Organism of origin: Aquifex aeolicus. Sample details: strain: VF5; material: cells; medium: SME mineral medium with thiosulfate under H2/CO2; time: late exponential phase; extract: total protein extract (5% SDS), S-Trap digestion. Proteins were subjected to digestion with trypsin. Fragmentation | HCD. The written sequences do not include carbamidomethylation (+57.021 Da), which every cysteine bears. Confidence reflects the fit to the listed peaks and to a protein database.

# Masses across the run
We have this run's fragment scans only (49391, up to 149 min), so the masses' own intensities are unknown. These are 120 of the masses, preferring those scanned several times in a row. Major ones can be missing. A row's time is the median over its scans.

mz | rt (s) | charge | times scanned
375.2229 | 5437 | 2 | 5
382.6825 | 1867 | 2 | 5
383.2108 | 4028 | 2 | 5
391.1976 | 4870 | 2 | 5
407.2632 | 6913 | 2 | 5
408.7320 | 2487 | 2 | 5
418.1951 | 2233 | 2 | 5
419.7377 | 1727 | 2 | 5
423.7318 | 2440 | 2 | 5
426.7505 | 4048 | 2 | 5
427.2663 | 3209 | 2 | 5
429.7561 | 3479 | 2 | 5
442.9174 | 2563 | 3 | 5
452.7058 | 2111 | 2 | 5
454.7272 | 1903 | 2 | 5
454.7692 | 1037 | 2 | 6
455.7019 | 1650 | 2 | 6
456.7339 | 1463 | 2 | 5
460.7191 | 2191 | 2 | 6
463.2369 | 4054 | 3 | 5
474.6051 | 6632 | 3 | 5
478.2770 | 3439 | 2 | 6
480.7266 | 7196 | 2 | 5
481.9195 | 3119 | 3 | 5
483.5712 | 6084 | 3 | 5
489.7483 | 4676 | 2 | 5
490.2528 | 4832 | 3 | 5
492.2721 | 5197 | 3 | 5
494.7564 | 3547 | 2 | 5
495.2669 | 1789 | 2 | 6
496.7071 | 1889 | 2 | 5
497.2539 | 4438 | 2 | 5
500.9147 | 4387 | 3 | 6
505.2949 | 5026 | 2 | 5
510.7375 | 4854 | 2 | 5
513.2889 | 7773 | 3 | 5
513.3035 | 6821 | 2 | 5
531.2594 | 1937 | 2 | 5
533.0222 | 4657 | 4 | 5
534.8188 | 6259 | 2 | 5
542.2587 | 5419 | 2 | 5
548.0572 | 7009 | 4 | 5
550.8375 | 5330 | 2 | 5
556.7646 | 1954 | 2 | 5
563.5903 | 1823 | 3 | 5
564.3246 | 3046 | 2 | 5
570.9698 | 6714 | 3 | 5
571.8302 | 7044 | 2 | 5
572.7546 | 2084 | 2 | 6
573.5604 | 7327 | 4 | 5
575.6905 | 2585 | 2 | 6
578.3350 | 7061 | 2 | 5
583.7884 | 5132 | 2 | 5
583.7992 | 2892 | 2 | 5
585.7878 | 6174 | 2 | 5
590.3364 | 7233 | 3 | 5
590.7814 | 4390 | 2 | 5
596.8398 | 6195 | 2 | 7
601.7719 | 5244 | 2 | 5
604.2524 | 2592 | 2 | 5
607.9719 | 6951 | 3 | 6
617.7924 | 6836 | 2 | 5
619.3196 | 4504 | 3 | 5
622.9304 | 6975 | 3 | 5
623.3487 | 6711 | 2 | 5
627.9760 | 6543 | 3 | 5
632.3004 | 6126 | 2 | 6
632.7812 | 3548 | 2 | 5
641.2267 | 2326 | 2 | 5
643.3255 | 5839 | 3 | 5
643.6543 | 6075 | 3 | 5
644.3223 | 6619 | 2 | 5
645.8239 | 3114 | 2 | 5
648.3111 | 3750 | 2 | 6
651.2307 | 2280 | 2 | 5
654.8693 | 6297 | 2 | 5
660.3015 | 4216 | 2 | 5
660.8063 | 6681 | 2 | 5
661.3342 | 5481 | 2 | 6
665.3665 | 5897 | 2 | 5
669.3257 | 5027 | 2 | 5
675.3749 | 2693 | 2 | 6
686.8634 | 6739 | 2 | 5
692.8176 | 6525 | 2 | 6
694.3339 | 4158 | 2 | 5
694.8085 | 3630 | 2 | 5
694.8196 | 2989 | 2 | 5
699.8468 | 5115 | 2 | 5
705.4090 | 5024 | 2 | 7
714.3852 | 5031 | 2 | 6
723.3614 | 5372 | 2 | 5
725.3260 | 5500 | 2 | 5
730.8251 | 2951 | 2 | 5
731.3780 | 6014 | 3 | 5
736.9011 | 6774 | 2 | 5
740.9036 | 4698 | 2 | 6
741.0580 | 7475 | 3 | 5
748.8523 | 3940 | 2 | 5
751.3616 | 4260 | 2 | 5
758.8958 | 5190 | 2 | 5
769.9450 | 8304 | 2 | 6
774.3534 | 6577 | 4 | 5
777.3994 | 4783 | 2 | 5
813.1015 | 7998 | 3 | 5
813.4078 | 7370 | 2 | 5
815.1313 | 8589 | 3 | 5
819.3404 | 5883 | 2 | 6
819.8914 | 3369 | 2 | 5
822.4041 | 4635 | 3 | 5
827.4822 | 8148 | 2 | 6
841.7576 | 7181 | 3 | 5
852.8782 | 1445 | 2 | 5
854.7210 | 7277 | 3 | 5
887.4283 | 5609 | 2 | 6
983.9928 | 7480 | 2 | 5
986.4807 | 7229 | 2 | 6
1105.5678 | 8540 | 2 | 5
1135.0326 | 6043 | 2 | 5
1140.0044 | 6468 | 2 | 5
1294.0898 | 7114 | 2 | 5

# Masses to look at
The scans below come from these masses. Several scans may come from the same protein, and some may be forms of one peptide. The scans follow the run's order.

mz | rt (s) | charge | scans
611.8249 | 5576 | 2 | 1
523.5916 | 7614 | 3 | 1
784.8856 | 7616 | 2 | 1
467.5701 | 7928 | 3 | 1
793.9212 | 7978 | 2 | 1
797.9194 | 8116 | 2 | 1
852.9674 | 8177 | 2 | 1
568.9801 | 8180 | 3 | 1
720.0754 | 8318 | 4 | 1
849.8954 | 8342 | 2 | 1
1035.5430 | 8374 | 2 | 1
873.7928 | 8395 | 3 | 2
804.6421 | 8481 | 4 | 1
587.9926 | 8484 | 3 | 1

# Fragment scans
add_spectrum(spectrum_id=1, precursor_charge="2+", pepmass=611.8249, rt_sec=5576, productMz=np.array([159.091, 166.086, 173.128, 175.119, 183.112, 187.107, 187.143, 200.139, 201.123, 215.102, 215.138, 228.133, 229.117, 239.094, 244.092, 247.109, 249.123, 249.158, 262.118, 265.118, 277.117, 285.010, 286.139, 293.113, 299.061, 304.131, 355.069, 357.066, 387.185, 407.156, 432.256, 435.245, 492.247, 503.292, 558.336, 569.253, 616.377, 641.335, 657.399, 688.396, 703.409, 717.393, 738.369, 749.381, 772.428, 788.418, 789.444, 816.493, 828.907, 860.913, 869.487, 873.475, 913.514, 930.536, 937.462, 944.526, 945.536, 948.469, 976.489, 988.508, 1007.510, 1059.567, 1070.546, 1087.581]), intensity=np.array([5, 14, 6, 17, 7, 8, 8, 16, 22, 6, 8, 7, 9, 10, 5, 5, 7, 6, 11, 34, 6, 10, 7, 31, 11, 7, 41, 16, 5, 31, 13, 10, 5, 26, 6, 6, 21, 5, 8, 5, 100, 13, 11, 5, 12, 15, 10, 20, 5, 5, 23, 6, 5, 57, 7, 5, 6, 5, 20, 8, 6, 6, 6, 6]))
Sequence: YENISIAGSLR
Probability correct: 99%
Next best: none
From: DNA-directed DNA polymerase (dpbF, O67416)
Explained peaks: [(173.128, "int. IS-CO"), (175.119, "y(1)"), (183.112, "int. IS-H2O"), (200.139, "int. NI-CO"), (201.123, "int. IS"), (228.133, "int. NI"), (244.092, "int. EN"), (265.118, "a(2)"), (293.113, "b(2)"), (407.156, "b(3)"), (432.256, "y(4)"), (503.292, "y(5)"), (616.377, "y(6)"), (703.409, "y(7)"), (816.493, "y(8)"), (913.514, "y(9)-NH3"), (930.536, "y(9)")]

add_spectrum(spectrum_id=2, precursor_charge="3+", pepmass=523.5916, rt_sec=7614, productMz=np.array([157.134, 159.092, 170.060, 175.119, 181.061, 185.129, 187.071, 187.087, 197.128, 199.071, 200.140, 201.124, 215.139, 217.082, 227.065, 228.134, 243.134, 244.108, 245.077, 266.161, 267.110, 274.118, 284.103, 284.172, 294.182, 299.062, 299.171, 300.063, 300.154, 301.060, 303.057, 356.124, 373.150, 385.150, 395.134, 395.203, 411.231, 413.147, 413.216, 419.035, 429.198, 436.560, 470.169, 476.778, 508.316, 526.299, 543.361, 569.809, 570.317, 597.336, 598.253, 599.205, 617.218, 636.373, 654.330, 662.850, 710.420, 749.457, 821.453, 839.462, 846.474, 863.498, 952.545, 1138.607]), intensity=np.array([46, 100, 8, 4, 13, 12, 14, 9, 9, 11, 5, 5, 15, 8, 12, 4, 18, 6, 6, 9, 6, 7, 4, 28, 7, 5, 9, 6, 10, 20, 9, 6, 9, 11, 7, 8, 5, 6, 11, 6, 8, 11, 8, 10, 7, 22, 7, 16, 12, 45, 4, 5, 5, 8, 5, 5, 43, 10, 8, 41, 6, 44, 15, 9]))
Sequence: EDWGEIELALEHK
Probability correct: 99%
Next best: none
From: DNA-directed DNA polymerase (dpbF, O67416)
Explained peaks: [(157.134, "int. LA-CO"), (159.092, "imm W"), (185.129, "int. LA"), (187.071, "int. GE"), (215.139, "int. EI-CO"), (217.082, "a(2)"), (227.065, "b(2)-H2O"), (243.134, "int. EI"), (244.108, "int. WG"), (245.077, "b(2)"), (266.161, "y(2)-H2O"), (267.110, "int. EH"), (284.172, "y(2)"), (299.171, "y(5)^2"), (300.154, "int. GEI"), (373.150, "int. WGE"), (395.203, "y(3)-H2O"), (411.231, "y(7)-H2O^2"), (413.147, "b(3)-H2O"), (413.216, "y(3)"), (429.198, "int. GEIE"), (470.169, "b(4)-H2O"), (476.778, "y(8)^2"), (526.299, "y(4)"), (569.809, "y(10)^2"), (597.336, "y(5)"), (599.205, "b(5)-H2O"), (617.218, "b(5)"), (654.330, "y(11)-NH3^2"), (662.850, "y(11)^2"), (710.420, "y(6)"), (821.453, "y(7)-H2O"), (839.462, "y(7)"), (952.545, "y(8)"), (1138.607, "y(10)")]

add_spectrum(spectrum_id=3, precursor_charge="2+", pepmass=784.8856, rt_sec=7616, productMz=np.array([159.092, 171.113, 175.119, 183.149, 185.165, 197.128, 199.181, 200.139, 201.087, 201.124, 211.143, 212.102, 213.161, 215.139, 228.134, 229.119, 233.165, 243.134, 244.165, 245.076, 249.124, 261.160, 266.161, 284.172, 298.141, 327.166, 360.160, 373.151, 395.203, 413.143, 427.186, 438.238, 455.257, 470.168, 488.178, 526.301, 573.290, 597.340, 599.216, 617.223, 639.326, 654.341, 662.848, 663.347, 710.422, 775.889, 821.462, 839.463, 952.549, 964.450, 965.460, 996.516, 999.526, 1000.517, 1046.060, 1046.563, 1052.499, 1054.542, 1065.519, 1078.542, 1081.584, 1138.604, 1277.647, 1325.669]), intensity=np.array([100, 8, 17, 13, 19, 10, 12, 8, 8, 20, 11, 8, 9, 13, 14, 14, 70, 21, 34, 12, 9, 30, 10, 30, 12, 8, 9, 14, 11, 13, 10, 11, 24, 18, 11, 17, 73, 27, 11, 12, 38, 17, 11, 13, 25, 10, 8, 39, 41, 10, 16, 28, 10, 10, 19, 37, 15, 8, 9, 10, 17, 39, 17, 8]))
The same neutral mass as scan 2, at another charge and at about the same time. Recurring here: scan 2's y(2), y(4), y(5), y(6), y(7), y(8), y(10) and y(11)^2.
Sequence: EDWGEIELALEHK
Probability correct: 99%
Next best: none
From: DNA-directed DNA polymerase (dpbF, O67416)
Explained peaks: [(159.092, "imm W"), (245.076, "b(2)"), (266.161, "y(2)-H2O"), (284.172, "y(2)"), (373.151, "int. WGE"), (395.203, "y(3)-H2O"), (413.143, "b(3)-H2O"), (470.168, "b(4)-H2O"), (488.178, "b(4)"), (526.301, "y(4)"), (597.340, "y(5)"), (599.216, "b(5)-H2O"), (617.223, "b(5)"), (654.341, "y(11)-NH3^2"), (662.848, "y(11)^2"), (663.347, "y(11)^2 M+1"), (710.422, "y(6)"), (775.889, "precursor-H2O^2"), (821.462, "y(7)-H2O"), (839.463, "y(7)"), (952.549, "y(8)"), (1081.584, "y(9)"), (1138.604, "y(10)")]

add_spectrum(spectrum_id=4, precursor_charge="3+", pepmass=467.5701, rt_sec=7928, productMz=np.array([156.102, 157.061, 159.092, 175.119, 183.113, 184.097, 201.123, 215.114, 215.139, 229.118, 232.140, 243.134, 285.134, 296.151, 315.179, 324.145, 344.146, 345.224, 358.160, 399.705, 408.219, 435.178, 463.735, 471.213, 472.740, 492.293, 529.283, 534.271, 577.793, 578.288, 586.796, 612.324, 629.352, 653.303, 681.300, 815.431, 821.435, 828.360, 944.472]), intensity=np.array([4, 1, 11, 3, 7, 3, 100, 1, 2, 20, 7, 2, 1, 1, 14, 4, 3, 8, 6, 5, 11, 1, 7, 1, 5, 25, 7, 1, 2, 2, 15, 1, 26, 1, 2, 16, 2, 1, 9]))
Sequence: DLDLEWHFIGR
Probability correct: 99%
Next best: none
From: Pyridoxal phosphate homeostasis protein (aq_274, O66631)
Explained peaks: [(159.092, "imm W"), (175.119, "y(1)"), (201.123, "a(2)"), (215.114, "y(2)-NH3"), (215.139, "int. LE-CO"), (229.118, "b(2)"), (232.140, "y(2)"), (243.134, "int. LE"), (285.134, "int. HF"), (296.151, "int. WH-CO"), (315.179, "y(5)^2"), (324.145, "int. WH"), (344.146, "b(3)"), (345.224, "y(3)"), (358.160, "int. DLE"), (399.705, "y(6)-NH3^2"), (408.219, "y(6)^2"), (463.735, "y(7)-H2O^2"), (471.213, "int. WHF"), (472.740, "y(7)^2"), (492.293, "y(4)"), (529.283, "y(8)^2"), (577.793, "y(9)-H2O^2"), (578.288, "y(9)-NH3^2"), (586.796, "y(9)^2"), (612.324, "y(5)-NH3"), (629.352, "y(5)"), (815.431, "y(6)"), (944.472, "y(7)")]

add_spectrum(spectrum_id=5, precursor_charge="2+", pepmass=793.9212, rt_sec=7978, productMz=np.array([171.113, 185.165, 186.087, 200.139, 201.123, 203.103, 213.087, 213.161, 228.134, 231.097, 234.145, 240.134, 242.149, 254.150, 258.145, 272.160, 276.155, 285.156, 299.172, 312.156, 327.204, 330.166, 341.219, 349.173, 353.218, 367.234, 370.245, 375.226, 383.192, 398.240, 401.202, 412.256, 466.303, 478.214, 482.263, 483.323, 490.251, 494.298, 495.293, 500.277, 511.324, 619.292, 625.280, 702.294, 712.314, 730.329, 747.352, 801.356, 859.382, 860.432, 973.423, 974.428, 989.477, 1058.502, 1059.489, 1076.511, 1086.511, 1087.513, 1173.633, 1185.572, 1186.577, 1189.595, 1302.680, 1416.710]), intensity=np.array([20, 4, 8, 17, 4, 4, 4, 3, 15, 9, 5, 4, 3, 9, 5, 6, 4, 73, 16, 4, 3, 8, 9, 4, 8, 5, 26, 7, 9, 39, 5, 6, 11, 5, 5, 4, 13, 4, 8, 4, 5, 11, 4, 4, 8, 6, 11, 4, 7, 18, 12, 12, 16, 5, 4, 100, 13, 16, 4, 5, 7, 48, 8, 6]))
Sequence: VANLISELQEDVEK
Probability correct: 90%
Next best: none
From: DNA-directed DNA polymerase (dpbF, O67416)
Explained peaks: [(171.113, "b(2)"), (186.087, "int. AN"), (200.139, "int. NL-CO"), (201.123, "int. IS"), (228.134, "int. NL"), (242.149, "int. LQ"), (258.145, "y(2)-H2O"), (276.155, "y(2)"), (285.156, "b(3)"), (299.172, "int. ANL"), (312.156, "int. ISE-H2O"), (330.166, "int. ISE"), (341.219, "int. NLI"), (370.245, "a(4)"), (375.226, "y(3)"), (398.240, "b(4)"), (412.256, "int. ANLI"), (490.251, "y(4)"), (494.298, "b(5)-NH3"), (511.324, "b(5)"), (619.292, "y(5)"), (730.329, "y(6)-NH3"), (747.352, "y(6)"), (860.432, "y(7)"), (989.477, "y(8)"), (1058.502, "y(9)-H2O"), (1059.489, "y(9)-NH3"), (1076.511, "y(9)"), (1189.595, "y(10)"), (1302.680, "y(11)"), (1416.710, "y(12)")]
Probably mixed in: GLTEVINFSFEDSK, charge 2, m/z 793.39; its peaks: y(2) 234.145, b(3) 272.160, y(3) 349.173, b(4) 401.202, y(4) 478.214, y(5) 625.280, y(6) 712.314, y(7) 859.382, y(8) 973.423, y(9) 1086.511, y(10) 1185.572

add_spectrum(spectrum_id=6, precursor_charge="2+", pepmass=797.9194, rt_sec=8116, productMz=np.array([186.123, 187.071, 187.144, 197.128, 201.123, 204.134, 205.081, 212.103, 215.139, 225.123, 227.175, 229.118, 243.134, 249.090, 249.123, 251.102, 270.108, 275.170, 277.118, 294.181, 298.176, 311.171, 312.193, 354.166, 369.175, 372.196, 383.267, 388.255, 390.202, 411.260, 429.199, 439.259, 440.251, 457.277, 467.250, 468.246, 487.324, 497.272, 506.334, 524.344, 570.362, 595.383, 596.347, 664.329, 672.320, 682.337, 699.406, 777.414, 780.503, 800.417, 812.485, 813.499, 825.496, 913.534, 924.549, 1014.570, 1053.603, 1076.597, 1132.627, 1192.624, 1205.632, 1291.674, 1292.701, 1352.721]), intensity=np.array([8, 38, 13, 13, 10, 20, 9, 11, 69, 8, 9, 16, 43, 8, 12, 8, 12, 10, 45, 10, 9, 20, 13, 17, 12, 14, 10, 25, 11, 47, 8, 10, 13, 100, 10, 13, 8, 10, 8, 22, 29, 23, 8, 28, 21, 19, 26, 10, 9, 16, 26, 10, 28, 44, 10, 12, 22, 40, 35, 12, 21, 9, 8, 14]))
Sequence: ELFEYTLELPNVK
Probability correct: 99%
Next best: none
From: Pyridoxal phosphate homeostasis protein (aq_274, O66631)
Explained peaks: [(215.139, "a(2)"), (225.123, "b(2)-H2O"), (243.134, "b(2)"), (311.171, "int. PNV"), (372.196, "b(3)-H2O"), (390.202, "b(3)"), (440.251, "y(4)-NH3"), (457.277, "y(4)"), (570.362, "y(5)"), (699.406, "y(6)"), (812.485, "y(7)"), (913.534, "y(8)"), (1076.597, "y(9)"), (1205.632, "y(10)"), (1352.721, "y(11)")]

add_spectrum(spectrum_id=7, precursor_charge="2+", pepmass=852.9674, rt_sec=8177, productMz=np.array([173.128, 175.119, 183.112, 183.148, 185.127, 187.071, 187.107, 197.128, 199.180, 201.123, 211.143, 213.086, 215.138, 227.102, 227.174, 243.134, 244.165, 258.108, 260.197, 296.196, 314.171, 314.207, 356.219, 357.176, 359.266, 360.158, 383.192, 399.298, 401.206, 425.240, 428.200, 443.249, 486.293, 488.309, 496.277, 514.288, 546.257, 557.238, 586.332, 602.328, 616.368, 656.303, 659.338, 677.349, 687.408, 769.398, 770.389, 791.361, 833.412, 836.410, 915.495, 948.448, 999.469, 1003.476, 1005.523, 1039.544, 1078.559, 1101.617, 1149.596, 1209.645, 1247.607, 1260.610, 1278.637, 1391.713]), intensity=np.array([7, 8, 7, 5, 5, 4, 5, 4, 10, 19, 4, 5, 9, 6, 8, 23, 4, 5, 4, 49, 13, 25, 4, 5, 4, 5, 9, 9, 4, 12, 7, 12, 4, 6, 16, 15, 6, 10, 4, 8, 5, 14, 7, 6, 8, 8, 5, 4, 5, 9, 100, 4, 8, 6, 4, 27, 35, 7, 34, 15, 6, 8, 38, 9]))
Sequence: ISLIEAYPMAQEVLK
Probability correct: 99%
Next best: none
From: DNA-directed DNA polymerase (dpbF, O67416)
Explained peaks: [(173.128, "a(2)"), (183.112, "b(2)-H2O"), (199.180, "int. LI-CO"), (201.123, "b(2)"), (215.138, "int. IE-CO"), (227.174, "int. LI"), (243.134, "int. IE"), (258.108, "int. QE"), (260.197, "y(2)"), (296.196, "b(3)-H2O"), (314.171, "int. IEA"), (314.207, "b(3)"), (356.219, "int. LIE"), (357.176, "int. QEV"), (359.266, "y(3)"), (443.249, "int. SLIE"), (488.309, "y(4)"), (557.238, "int. PMAQE"), (616.368, "y(5)"), (656.303, "int. PMAQEV"), (687.408, "y(6)"), (915.495, "y(8)"), (1078.559, "y(9)"), (1149.596, "y(10)"), (1278.637, "y(11)"), (1391.713, "y(12)")]

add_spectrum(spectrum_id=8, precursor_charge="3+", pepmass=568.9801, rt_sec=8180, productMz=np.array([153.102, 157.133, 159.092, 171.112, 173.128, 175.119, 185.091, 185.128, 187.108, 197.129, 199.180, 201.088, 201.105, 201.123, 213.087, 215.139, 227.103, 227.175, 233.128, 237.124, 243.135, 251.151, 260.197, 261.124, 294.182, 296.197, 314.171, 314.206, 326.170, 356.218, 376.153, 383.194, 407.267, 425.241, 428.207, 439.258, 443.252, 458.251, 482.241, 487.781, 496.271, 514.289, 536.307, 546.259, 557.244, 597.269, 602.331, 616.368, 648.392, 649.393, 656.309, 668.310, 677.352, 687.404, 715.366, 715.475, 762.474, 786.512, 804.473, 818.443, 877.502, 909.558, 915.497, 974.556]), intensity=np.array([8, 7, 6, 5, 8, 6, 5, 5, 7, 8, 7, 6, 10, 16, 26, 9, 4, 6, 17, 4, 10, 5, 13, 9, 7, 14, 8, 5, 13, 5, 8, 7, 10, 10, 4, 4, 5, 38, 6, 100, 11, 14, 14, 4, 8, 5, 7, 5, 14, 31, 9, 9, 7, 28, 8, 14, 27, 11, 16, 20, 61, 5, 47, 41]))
The same neutral mass as scan 7, in a different charge state and at about the same time. The peaks in common include that scan's b(2), b(3), y(2), y(5), y(6) and y(8).
Sequence: ISLIEAYPMAQEVLK
Probability correct: 99%
Next best: none
From: DNA-directed DNA polymerase (dpbF, O67416)
Explained peaks: [(173.128, "a(2)"), (201.123, "b(2)"), (260.197, "y(2)"), (296.197, "b(3)-H2O"), (314.171, "int. IEA"), (314.206, "b(3)"), (356.218, "int. LIE"), (443.252, "int. SLIE"), (458.251, "y(8)^2"), (616.368, "y(5)"), (656.309, "int. PMAQEV"), (687.404, "y(6)"), (818.443, "y(7)"), (915.497, "y(8)")]

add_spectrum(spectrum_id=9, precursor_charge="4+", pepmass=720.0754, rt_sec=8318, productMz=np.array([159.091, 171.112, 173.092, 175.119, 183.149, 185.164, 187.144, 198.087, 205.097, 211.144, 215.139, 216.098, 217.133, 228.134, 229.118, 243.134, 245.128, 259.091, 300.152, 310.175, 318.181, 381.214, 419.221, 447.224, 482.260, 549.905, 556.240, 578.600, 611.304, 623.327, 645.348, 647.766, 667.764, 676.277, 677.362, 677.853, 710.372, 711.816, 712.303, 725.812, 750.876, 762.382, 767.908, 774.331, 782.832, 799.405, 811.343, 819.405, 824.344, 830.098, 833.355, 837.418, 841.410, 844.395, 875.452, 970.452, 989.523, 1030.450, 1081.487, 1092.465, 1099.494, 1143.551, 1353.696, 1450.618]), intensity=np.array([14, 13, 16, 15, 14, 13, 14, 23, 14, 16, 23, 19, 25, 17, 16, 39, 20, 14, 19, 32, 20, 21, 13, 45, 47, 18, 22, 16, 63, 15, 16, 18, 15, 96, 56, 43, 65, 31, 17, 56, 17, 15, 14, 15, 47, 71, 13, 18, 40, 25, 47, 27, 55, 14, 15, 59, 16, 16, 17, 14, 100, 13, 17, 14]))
Sequence: GDLHMHTNWSDGVNTLEEMVETAYK
Probability correct: 99%
Next best: none
From: DNA-directed DNA polymerase (dpbF, O67416)
Explained peaks: [(159.091, "imm W"), (173.092, "int. TA"), (187.144, "int. TL-CO"), (198.087, "int. TN-H2O"), (215.139, "int. TL"), (216.098, "int. TN"), (229.118, "int. DL"), (243.134, "int. LE"), (259.091, "int. EE"), (310.175, "y(2)"), (381.214, "y(3)"), (482.260, "y(4)"), (611.304, "y(5)"), (647.766, "b(11)^2"), (667.764, "b(12)-NH3^2"), (676.277, "b(12)^2"), (710.372, "y(6)"), (725.812, "b(13)^2"), (774.331, "b(7)-H2O"), (782.832, "b(14)^2"), (824.344, "b(15)-H2O^2"), (833.355, "b(15)^2"), (841.410, "y(7)"), (970.452, "y(8)"), (1081.487, "y(9)-H2O"), (1092.465, "b(9)"), (1099.494, "y(9)"), (1450.618, "b(13)")]

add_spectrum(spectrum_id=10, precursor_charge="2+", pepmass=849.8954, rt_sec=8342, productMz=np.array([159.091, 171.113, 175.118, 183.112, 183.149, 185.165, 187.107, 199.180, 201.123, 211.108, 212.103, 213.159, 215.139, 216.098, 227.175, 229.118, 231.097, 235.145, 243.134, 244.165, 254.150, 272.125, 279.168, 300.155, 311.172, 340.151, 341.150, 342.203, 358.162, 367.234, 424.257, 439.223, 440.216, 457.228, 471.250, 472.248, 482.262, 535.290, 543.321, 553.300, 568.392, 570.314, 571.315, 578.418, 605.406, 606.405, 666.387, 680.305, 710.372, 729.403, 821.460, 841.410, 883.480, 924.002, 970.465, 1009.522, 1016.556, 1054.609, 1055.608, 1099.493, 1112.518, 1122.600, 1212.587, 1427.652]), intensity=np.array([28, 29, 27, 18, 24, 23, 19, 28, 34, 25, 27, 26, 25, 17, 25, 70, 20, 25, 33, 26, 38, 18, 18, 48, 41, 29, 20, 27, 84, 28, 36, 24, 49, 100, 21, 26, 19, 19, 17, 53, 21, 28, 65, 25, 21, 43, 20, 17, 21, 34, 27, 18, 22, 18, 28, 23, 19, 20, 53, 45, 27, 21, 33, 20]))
Against scan 9, the neutral mass is about 1178.50 Da lighter. The peaks in common include scan 9's y(4), y(6), y(7), y(8) and y(9). Moved by the same mass: scan 9's b(13) to 272.125 (b(3) here).
Sequence: DGVNTLEEMVETAYK
Probability correct: 85%
Next best: anything else - 15%
From: DNA-directed DNA polymerase (dpbF, O67416)
Explained peaks: [(272.125, "b(3)"), (482.262, "y(4)"), (710.372, "y(6)"), (841.410, "y(7)"), (970.465, "y(8)"), (1099.493, "y(9)"), (1212.587, "y(10)"), (1427.652, "y(12)")]

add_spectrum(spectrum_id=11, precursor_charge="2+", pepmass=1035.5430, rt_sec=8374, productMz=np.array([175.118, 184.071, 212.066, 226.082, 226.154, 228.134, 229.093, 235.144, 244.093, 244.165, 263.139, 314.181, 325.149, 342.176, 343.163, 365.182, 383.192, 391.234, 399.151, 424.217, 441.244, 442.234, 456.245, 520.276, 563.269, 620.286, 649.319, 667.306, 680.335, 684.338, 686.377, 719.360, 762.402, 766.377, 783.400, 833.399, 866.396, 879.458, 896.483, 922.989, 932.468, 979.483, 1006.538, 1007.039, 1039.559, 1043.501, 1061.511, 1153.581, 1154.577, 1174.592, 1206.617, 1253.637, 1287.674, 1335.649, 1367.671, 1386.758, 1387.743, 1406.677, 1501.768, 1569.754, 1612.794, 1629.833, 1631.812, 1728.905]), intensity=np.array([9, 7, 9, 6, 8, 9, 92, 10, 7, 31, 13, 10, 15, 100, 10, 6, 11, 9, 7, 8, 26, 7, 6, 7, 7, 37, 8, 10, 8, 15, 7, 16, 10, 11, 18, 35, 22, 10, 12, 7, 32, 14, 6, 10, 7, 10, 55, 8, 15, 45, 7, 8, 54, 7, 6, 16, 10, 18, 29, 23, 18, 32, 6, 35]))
Sequence: NNIVQDVLIEVNVGGEETK
Probability correct: 99%
Next best: none
From: Pyridoxal phosphate homeostasis protein (aq_274, O66631)
Explained peaks: [(212.066, "b(2)-NH3"), (228.134, "int. NI"), (229.093, "b(2)"), (244.093, "int. QD"), (314.181, "a(3)"), (325.149, "b(3)-NH3"), (342.176, "b(3)"), (343.163, "int. VQD"), (424.217, "b(4)-NH3"), (441.244, "b(4)"), (456.245, "int. IVQD"), (563.269, "y(5)"), (620.286, "y(6)"), (667.306, "b(6)-NH3"), (684.338, "b(6)"), (719.360, "y(7)"), (766.377, "b(7)-NH3"), (783.400, "b(7)"), (833.399, "y(8)"), (879.458, "b(8)-NH3"), (896.483, "b(8)"), (932.468, "y(9)"), (1043.501, "y(10)-H2O"), (1061.511, "y(10)"), (1174.592, "y(11)"), (1287.674, "y(12)"), (1386.758, "y(13)"), (1501.768, "y(14)"), (1612.794, "y(15)-NH3"), (1629.833, "y(15)"), (1728.905, "y(16)")]
Probably mixed in: EGITVYAENLIGESGDFVR, charge 2, m/z 1035.01; its peaks: y(1) 175.118, y(6) 680.335, y(8) 866.396, y(9) 979.483, y(11) 1206.617, y(12) 1335.649, y(14) 1569.754

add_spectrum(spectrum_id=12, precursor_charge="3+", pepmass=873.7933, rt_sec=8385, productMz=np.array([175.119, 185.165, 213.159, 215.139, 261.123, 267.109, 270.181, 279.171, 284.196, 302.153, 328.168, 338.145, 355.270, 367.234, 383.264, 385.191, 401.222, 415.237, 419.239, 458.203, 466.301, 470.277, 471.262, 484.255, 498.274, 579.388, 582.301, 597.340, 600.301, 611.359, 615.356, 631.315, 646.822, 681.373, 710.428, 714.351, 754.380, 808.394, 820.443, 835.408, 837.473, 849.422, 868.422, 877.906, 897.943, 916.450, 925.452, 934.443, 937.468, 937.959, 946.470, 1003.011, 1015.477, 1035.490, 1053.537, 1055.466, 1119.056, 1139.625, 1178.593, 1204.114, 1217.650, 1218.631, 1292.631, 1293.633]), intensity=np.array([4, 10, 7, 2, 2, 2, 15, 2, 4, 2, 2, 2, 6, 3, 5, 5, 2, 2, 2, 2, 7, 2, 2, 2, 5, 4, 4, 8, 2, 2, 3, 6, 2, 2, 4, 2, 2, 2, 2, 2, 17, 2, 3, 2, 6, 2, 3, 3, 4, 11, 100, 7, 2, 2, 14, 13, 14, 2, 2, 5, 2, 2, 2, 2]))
Sequence: VLGLMTIPPYLENPEDVRPYFR
Probability correct: 99%
Next best: none
From: Pyridoxal phosphate homeostasis protein (aq_274, O66631)
Explained peaks: [(175.119, "y(1)"), (185.165, "a(2)"), (213.159, "b(2)"), (215.139, "int. TI"), (261.123, "int. PY"), (270.181, "b(3)"), (284.196, "int. LGL"), (302.153, "int. GLM"), (355.270, "a(4)"), (383.264, "b(4)"), (415.237, "int. LGLM"), (419.239, "y(6)^2"), (471.262, "int. IPPY"), (582.301, "y(4)"), (597.340, "b(6)-H2O"), (600.301, "int. PPYLE"), (615.356, "b(6)"), (646.822, "y(10)^2"), (710.428, "b(7)-H2O"), (820.443, "y(6)-NH3"), (837.473, "y(6)"), (849.422, "y(13)^2"), (897.943, "y(14)^2"), (937.468, "y(15)-H2O^2"), (937.959, "y(15)-NH3^2"), (946.470, "y(15)^2"), (1003.011, "y(16)^2"), (1053.537, "y(17)^2"), (1119.056, "y(18)^2"), (1178.593, "y(9)"), (1204.114, "y(20)^2"), (1292.631, "y(10)"), (1293.633, "y(10) M+1")]

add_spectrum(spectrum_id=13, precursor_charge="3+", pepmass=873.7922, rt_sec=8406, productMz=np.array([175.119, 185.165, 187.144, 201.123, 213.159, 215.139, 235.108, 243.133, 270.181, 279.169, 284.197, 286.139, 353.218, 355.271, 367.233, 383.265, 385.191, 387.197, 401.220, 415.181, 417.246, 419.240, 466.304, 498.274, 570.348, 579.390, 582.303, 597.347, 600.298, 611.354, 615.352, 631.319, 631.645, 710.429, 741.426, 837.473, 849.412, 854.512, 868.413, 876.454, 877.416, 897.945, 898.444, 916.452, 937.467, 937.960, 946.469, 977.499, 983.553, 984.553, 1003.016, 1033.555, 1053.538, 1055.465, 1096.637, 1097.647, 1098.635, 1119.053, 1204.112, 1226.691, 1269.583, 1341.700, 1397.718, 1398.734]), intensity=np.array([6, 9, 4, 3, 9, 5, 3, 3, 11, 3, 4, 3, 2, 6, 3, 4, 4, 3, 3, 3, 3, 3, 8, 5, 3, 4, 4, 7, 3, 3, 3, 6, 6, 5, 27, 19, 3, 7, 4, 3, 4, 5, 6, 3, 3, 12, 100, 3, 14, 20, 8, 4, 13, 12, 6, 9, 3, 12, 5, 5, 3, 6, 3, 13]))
Same precursor as scan 12 and at about the same time. Recurring here: that scan's y(6)^2, y(13)^2, y(14)^2, y(15)^2, y(16)^2, y(17)^2, y(18)^2 and y(20)^2.
Sequence: VLGLMTIPPYLENPEDVRPYFR
Probability correct: 99%
Next best: none
From: Pyridoxal phosphate homeostasis protein (aq_274, O66631)
Explained peaks: [(175.119, "y(1)"), (185.165, "a(2)"), (187.144, "int. TI-CO"), (213.159, "b(2)"), (215.139, "int. TI"), (243.133, "int. LE"), (270.181, "b(3)"), (284.197, "int. LGL"), (355.271, "a(4)"), (383.265, "b(4)"), (419.240, "y(6)^2"), (582.303, "y(4)"), (597.347, "b(6)-H2O"), (600.298, "int. PPYLE"), (615.352, "b(6)"), (710.429, "b(7)-H2O"), (837.473, "y(6)"), (849.412, "y(13)^2"), (897.945, "y(14)^2"), (898.444, "y(14)^2 M+1"), (937.467, "y(15)-H2O^2"), (937.960, "y(15)-NH3^2"), (946.469, "y(15)^2"), (1003.016, "y(16)^2"), (1053.538, "y(17)^2"), (1119.053, "y(18)^2"), (1204.112, "y(20)^2")]
Probably mixed in: FSLGDEIEIPNLIER, charge 2, m/z 872.96; its peaks: b(2) 235.108, y(3) 417.246, y(6) 741.426, y(7) 854.512, y(8) 983.553, y(9) 1096.637, y(12) 1397.718

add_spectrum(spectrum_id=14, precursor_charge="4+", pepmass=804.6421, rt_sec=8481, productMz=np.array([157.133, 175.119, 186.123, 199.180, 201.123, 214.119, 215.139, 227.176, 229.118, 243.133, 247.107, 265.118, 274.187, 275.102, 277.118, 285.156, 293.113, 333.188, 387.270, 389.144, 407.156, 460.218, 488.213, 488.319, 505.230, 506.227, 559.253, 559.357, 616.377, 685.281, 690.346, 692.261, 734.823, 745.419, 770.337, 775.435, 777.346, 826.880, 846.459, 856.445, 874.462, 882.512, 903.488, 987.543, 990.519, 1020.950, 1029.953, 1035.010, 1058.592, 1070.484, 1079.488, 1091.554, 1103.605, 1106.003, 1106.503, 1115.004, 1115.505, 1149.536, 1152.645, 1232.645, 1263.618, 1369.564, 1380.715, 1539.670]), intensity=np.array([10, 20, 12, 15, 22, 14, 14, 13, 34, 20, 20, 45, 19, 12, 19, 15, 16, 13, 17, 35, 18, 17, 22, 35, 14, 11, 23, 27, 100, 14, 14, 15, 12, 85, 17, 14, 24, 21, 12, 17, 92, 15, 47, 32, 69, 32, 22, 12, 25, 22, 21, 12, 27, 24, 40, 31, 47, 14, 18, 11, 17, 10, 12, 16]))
Sequence: EYNVALPHLSMGMSHDFEVAIEEGATIVR
Probability correct: 99%
Next best: none
From: Pyridoxal phosphate homeostasis protein (aq_274, O66631)
Explained peaks: [(175.119, "y(1)"), (186.123, "int. NV-CO"), (201.123, "int. LS"), (214.119, "int. NV"), (215.139, "int. TI"), (229.118, "int. EV"), (243.133, "int. IE"), (265.118, "a(2)"), (274.187, "y(2)"), (275.102, "b(2)-H2O"), (277.118, "int. FE"), (285.156, "int. NVA"), (293.113, "b(2)"), (387.270, "y(3)"), (389.144, "b(3)-H2O"), (407.156, "b(3)"), (488.213, "b(4)-H2O"), (488.319, "y(4)"), (506.227, "b(4)"), (559.253, "b(5)-H2O"), (559.357, "y(5)"), (616.377, "y(6)"), (690.346, "b(6)"), (745.419, "y(7)"), (856.445, "y(8)-H2O"), (874.462, "y(8)"), (987.543, "y(9)"), (1020.950, "b(18)-H2O^2"), (1029.953, "b(18)^2"), (1058.592, "y(10)"), (1070.484, "b(19)-H2O^2"), (1079.488, "b(19)^2"), (1106.003, "b(20)-H2O^2"), (1106.503, "b(20)-NH3^2"), (1115.004, "b(20)^2"), (1115.505, "b(20)^2 M+1"), (1263.618, "y(23)^2")]

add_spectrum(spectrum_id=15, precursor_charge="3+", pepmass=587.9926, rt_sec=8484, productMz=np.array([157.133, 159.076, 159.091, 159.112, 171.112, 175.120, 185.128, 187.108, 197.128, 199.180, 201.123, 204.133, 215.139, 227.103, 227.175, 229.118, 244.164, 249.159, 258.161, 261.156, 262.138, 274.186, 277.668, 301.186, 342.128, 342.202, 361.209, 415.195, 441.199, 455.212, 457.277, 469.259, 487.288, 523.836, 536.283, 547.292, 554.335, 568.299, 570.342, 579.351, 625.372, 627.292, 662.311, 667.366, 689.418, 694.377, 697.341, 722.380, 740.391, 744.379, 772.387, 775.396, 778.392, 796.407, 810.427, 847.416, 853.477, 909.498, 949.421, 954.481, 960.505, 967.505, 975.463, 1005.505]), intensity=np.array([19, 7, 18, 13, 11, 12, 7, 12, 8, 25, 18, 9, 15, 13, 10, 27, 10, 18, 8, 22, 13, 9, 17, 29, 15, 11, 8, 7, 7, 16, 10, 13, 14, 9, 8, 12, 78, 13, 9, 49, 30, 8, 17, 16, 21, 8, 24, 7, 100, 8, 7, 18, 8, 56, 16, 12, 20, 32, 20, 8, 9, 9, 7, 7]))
Sequence: VPEDLLELLDAPGVGPK
Probability correct: 99%
Next best: none
From: DNA-directed DNA polymerase (dpbF, O67416)
Explained peaks: [(197.128, "b(2)"), (244.164, "y(2)"), (277.668, "y(6)^2"), (301.186, "y(3)"), (342.128, "int. PED"), (342.202, "int. DLL"), (441.199, "b(4)"), (455.212, "int. PEDL"), (457.277, "y(5)"), (554.335, "y(6)"), (568.299, "int. PEDLL"), (625.372, "y(7)"), (667.366, "b(6)"), (697.341, "int. PEDLLE"), (722.380, "y(8)-H2O"), (740.391, "y(8)"), (778.392, "b(7)-H2O"), (796.407, "b(7)"), (853.477, "y(9)"), (909.498, "b(8)")]

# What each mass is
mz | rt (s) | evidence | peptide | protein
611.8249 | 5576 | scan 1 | YENISIAGSLR | dpbF
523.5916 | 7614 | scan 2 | EDWGEIELALEHK | dpbF
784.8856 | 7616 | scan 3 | EDWGEIELALEHK | dpbF
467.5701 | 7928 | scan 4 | DLDLEWHFIGR | aq_274
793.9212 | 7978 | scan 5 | VANLISELQEDVEK | dpbF
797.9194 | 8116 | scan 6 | ELFEYTLELPNVK | aq_274
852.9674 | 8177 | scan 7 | ISLIEAYPMAQEVLK | dpbF
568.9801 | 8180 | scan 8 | ISLIEAYPMAQEVLK | dpbF
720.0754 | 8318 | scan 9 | GDLHMHTNWSDGVNTLEEMVETAYK | dpbF
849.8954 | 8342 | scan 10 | DGVNTLEEMVETAYK | dpbF
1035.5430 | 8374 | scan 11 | NNIVQDVLIEVNVGGEETK | aq_274
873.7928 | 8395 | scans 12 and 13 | VLGLMTIPPYLENPEDVRPYFR | aq_274
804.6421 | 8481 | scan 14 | EYNVALPHLSMGMSHDFEVAIEEGATIVR | aq_274
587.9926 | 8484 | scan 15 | VPEDLLELLDAPGVGPK | dpbF

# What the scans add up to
- Scans 1, 2, 3, 5, 7, 8, 9, 10 and 15: 7 peptides of DNA-directed DNA polymerase (dpbF, O67416). These scans cover residues 35-48, 88-104, 158-172, 181-191, 320-332 and 344-368 of its 581 residues.
- Scans 4, 6, 11, 12, 13 and 14: 5 peptides of Pyridoxal phosphate homeostasis protein (aq_274, O66631). These scans cover residues 70-80, 115-133, 143-177 and 189-217 of its 228 residues.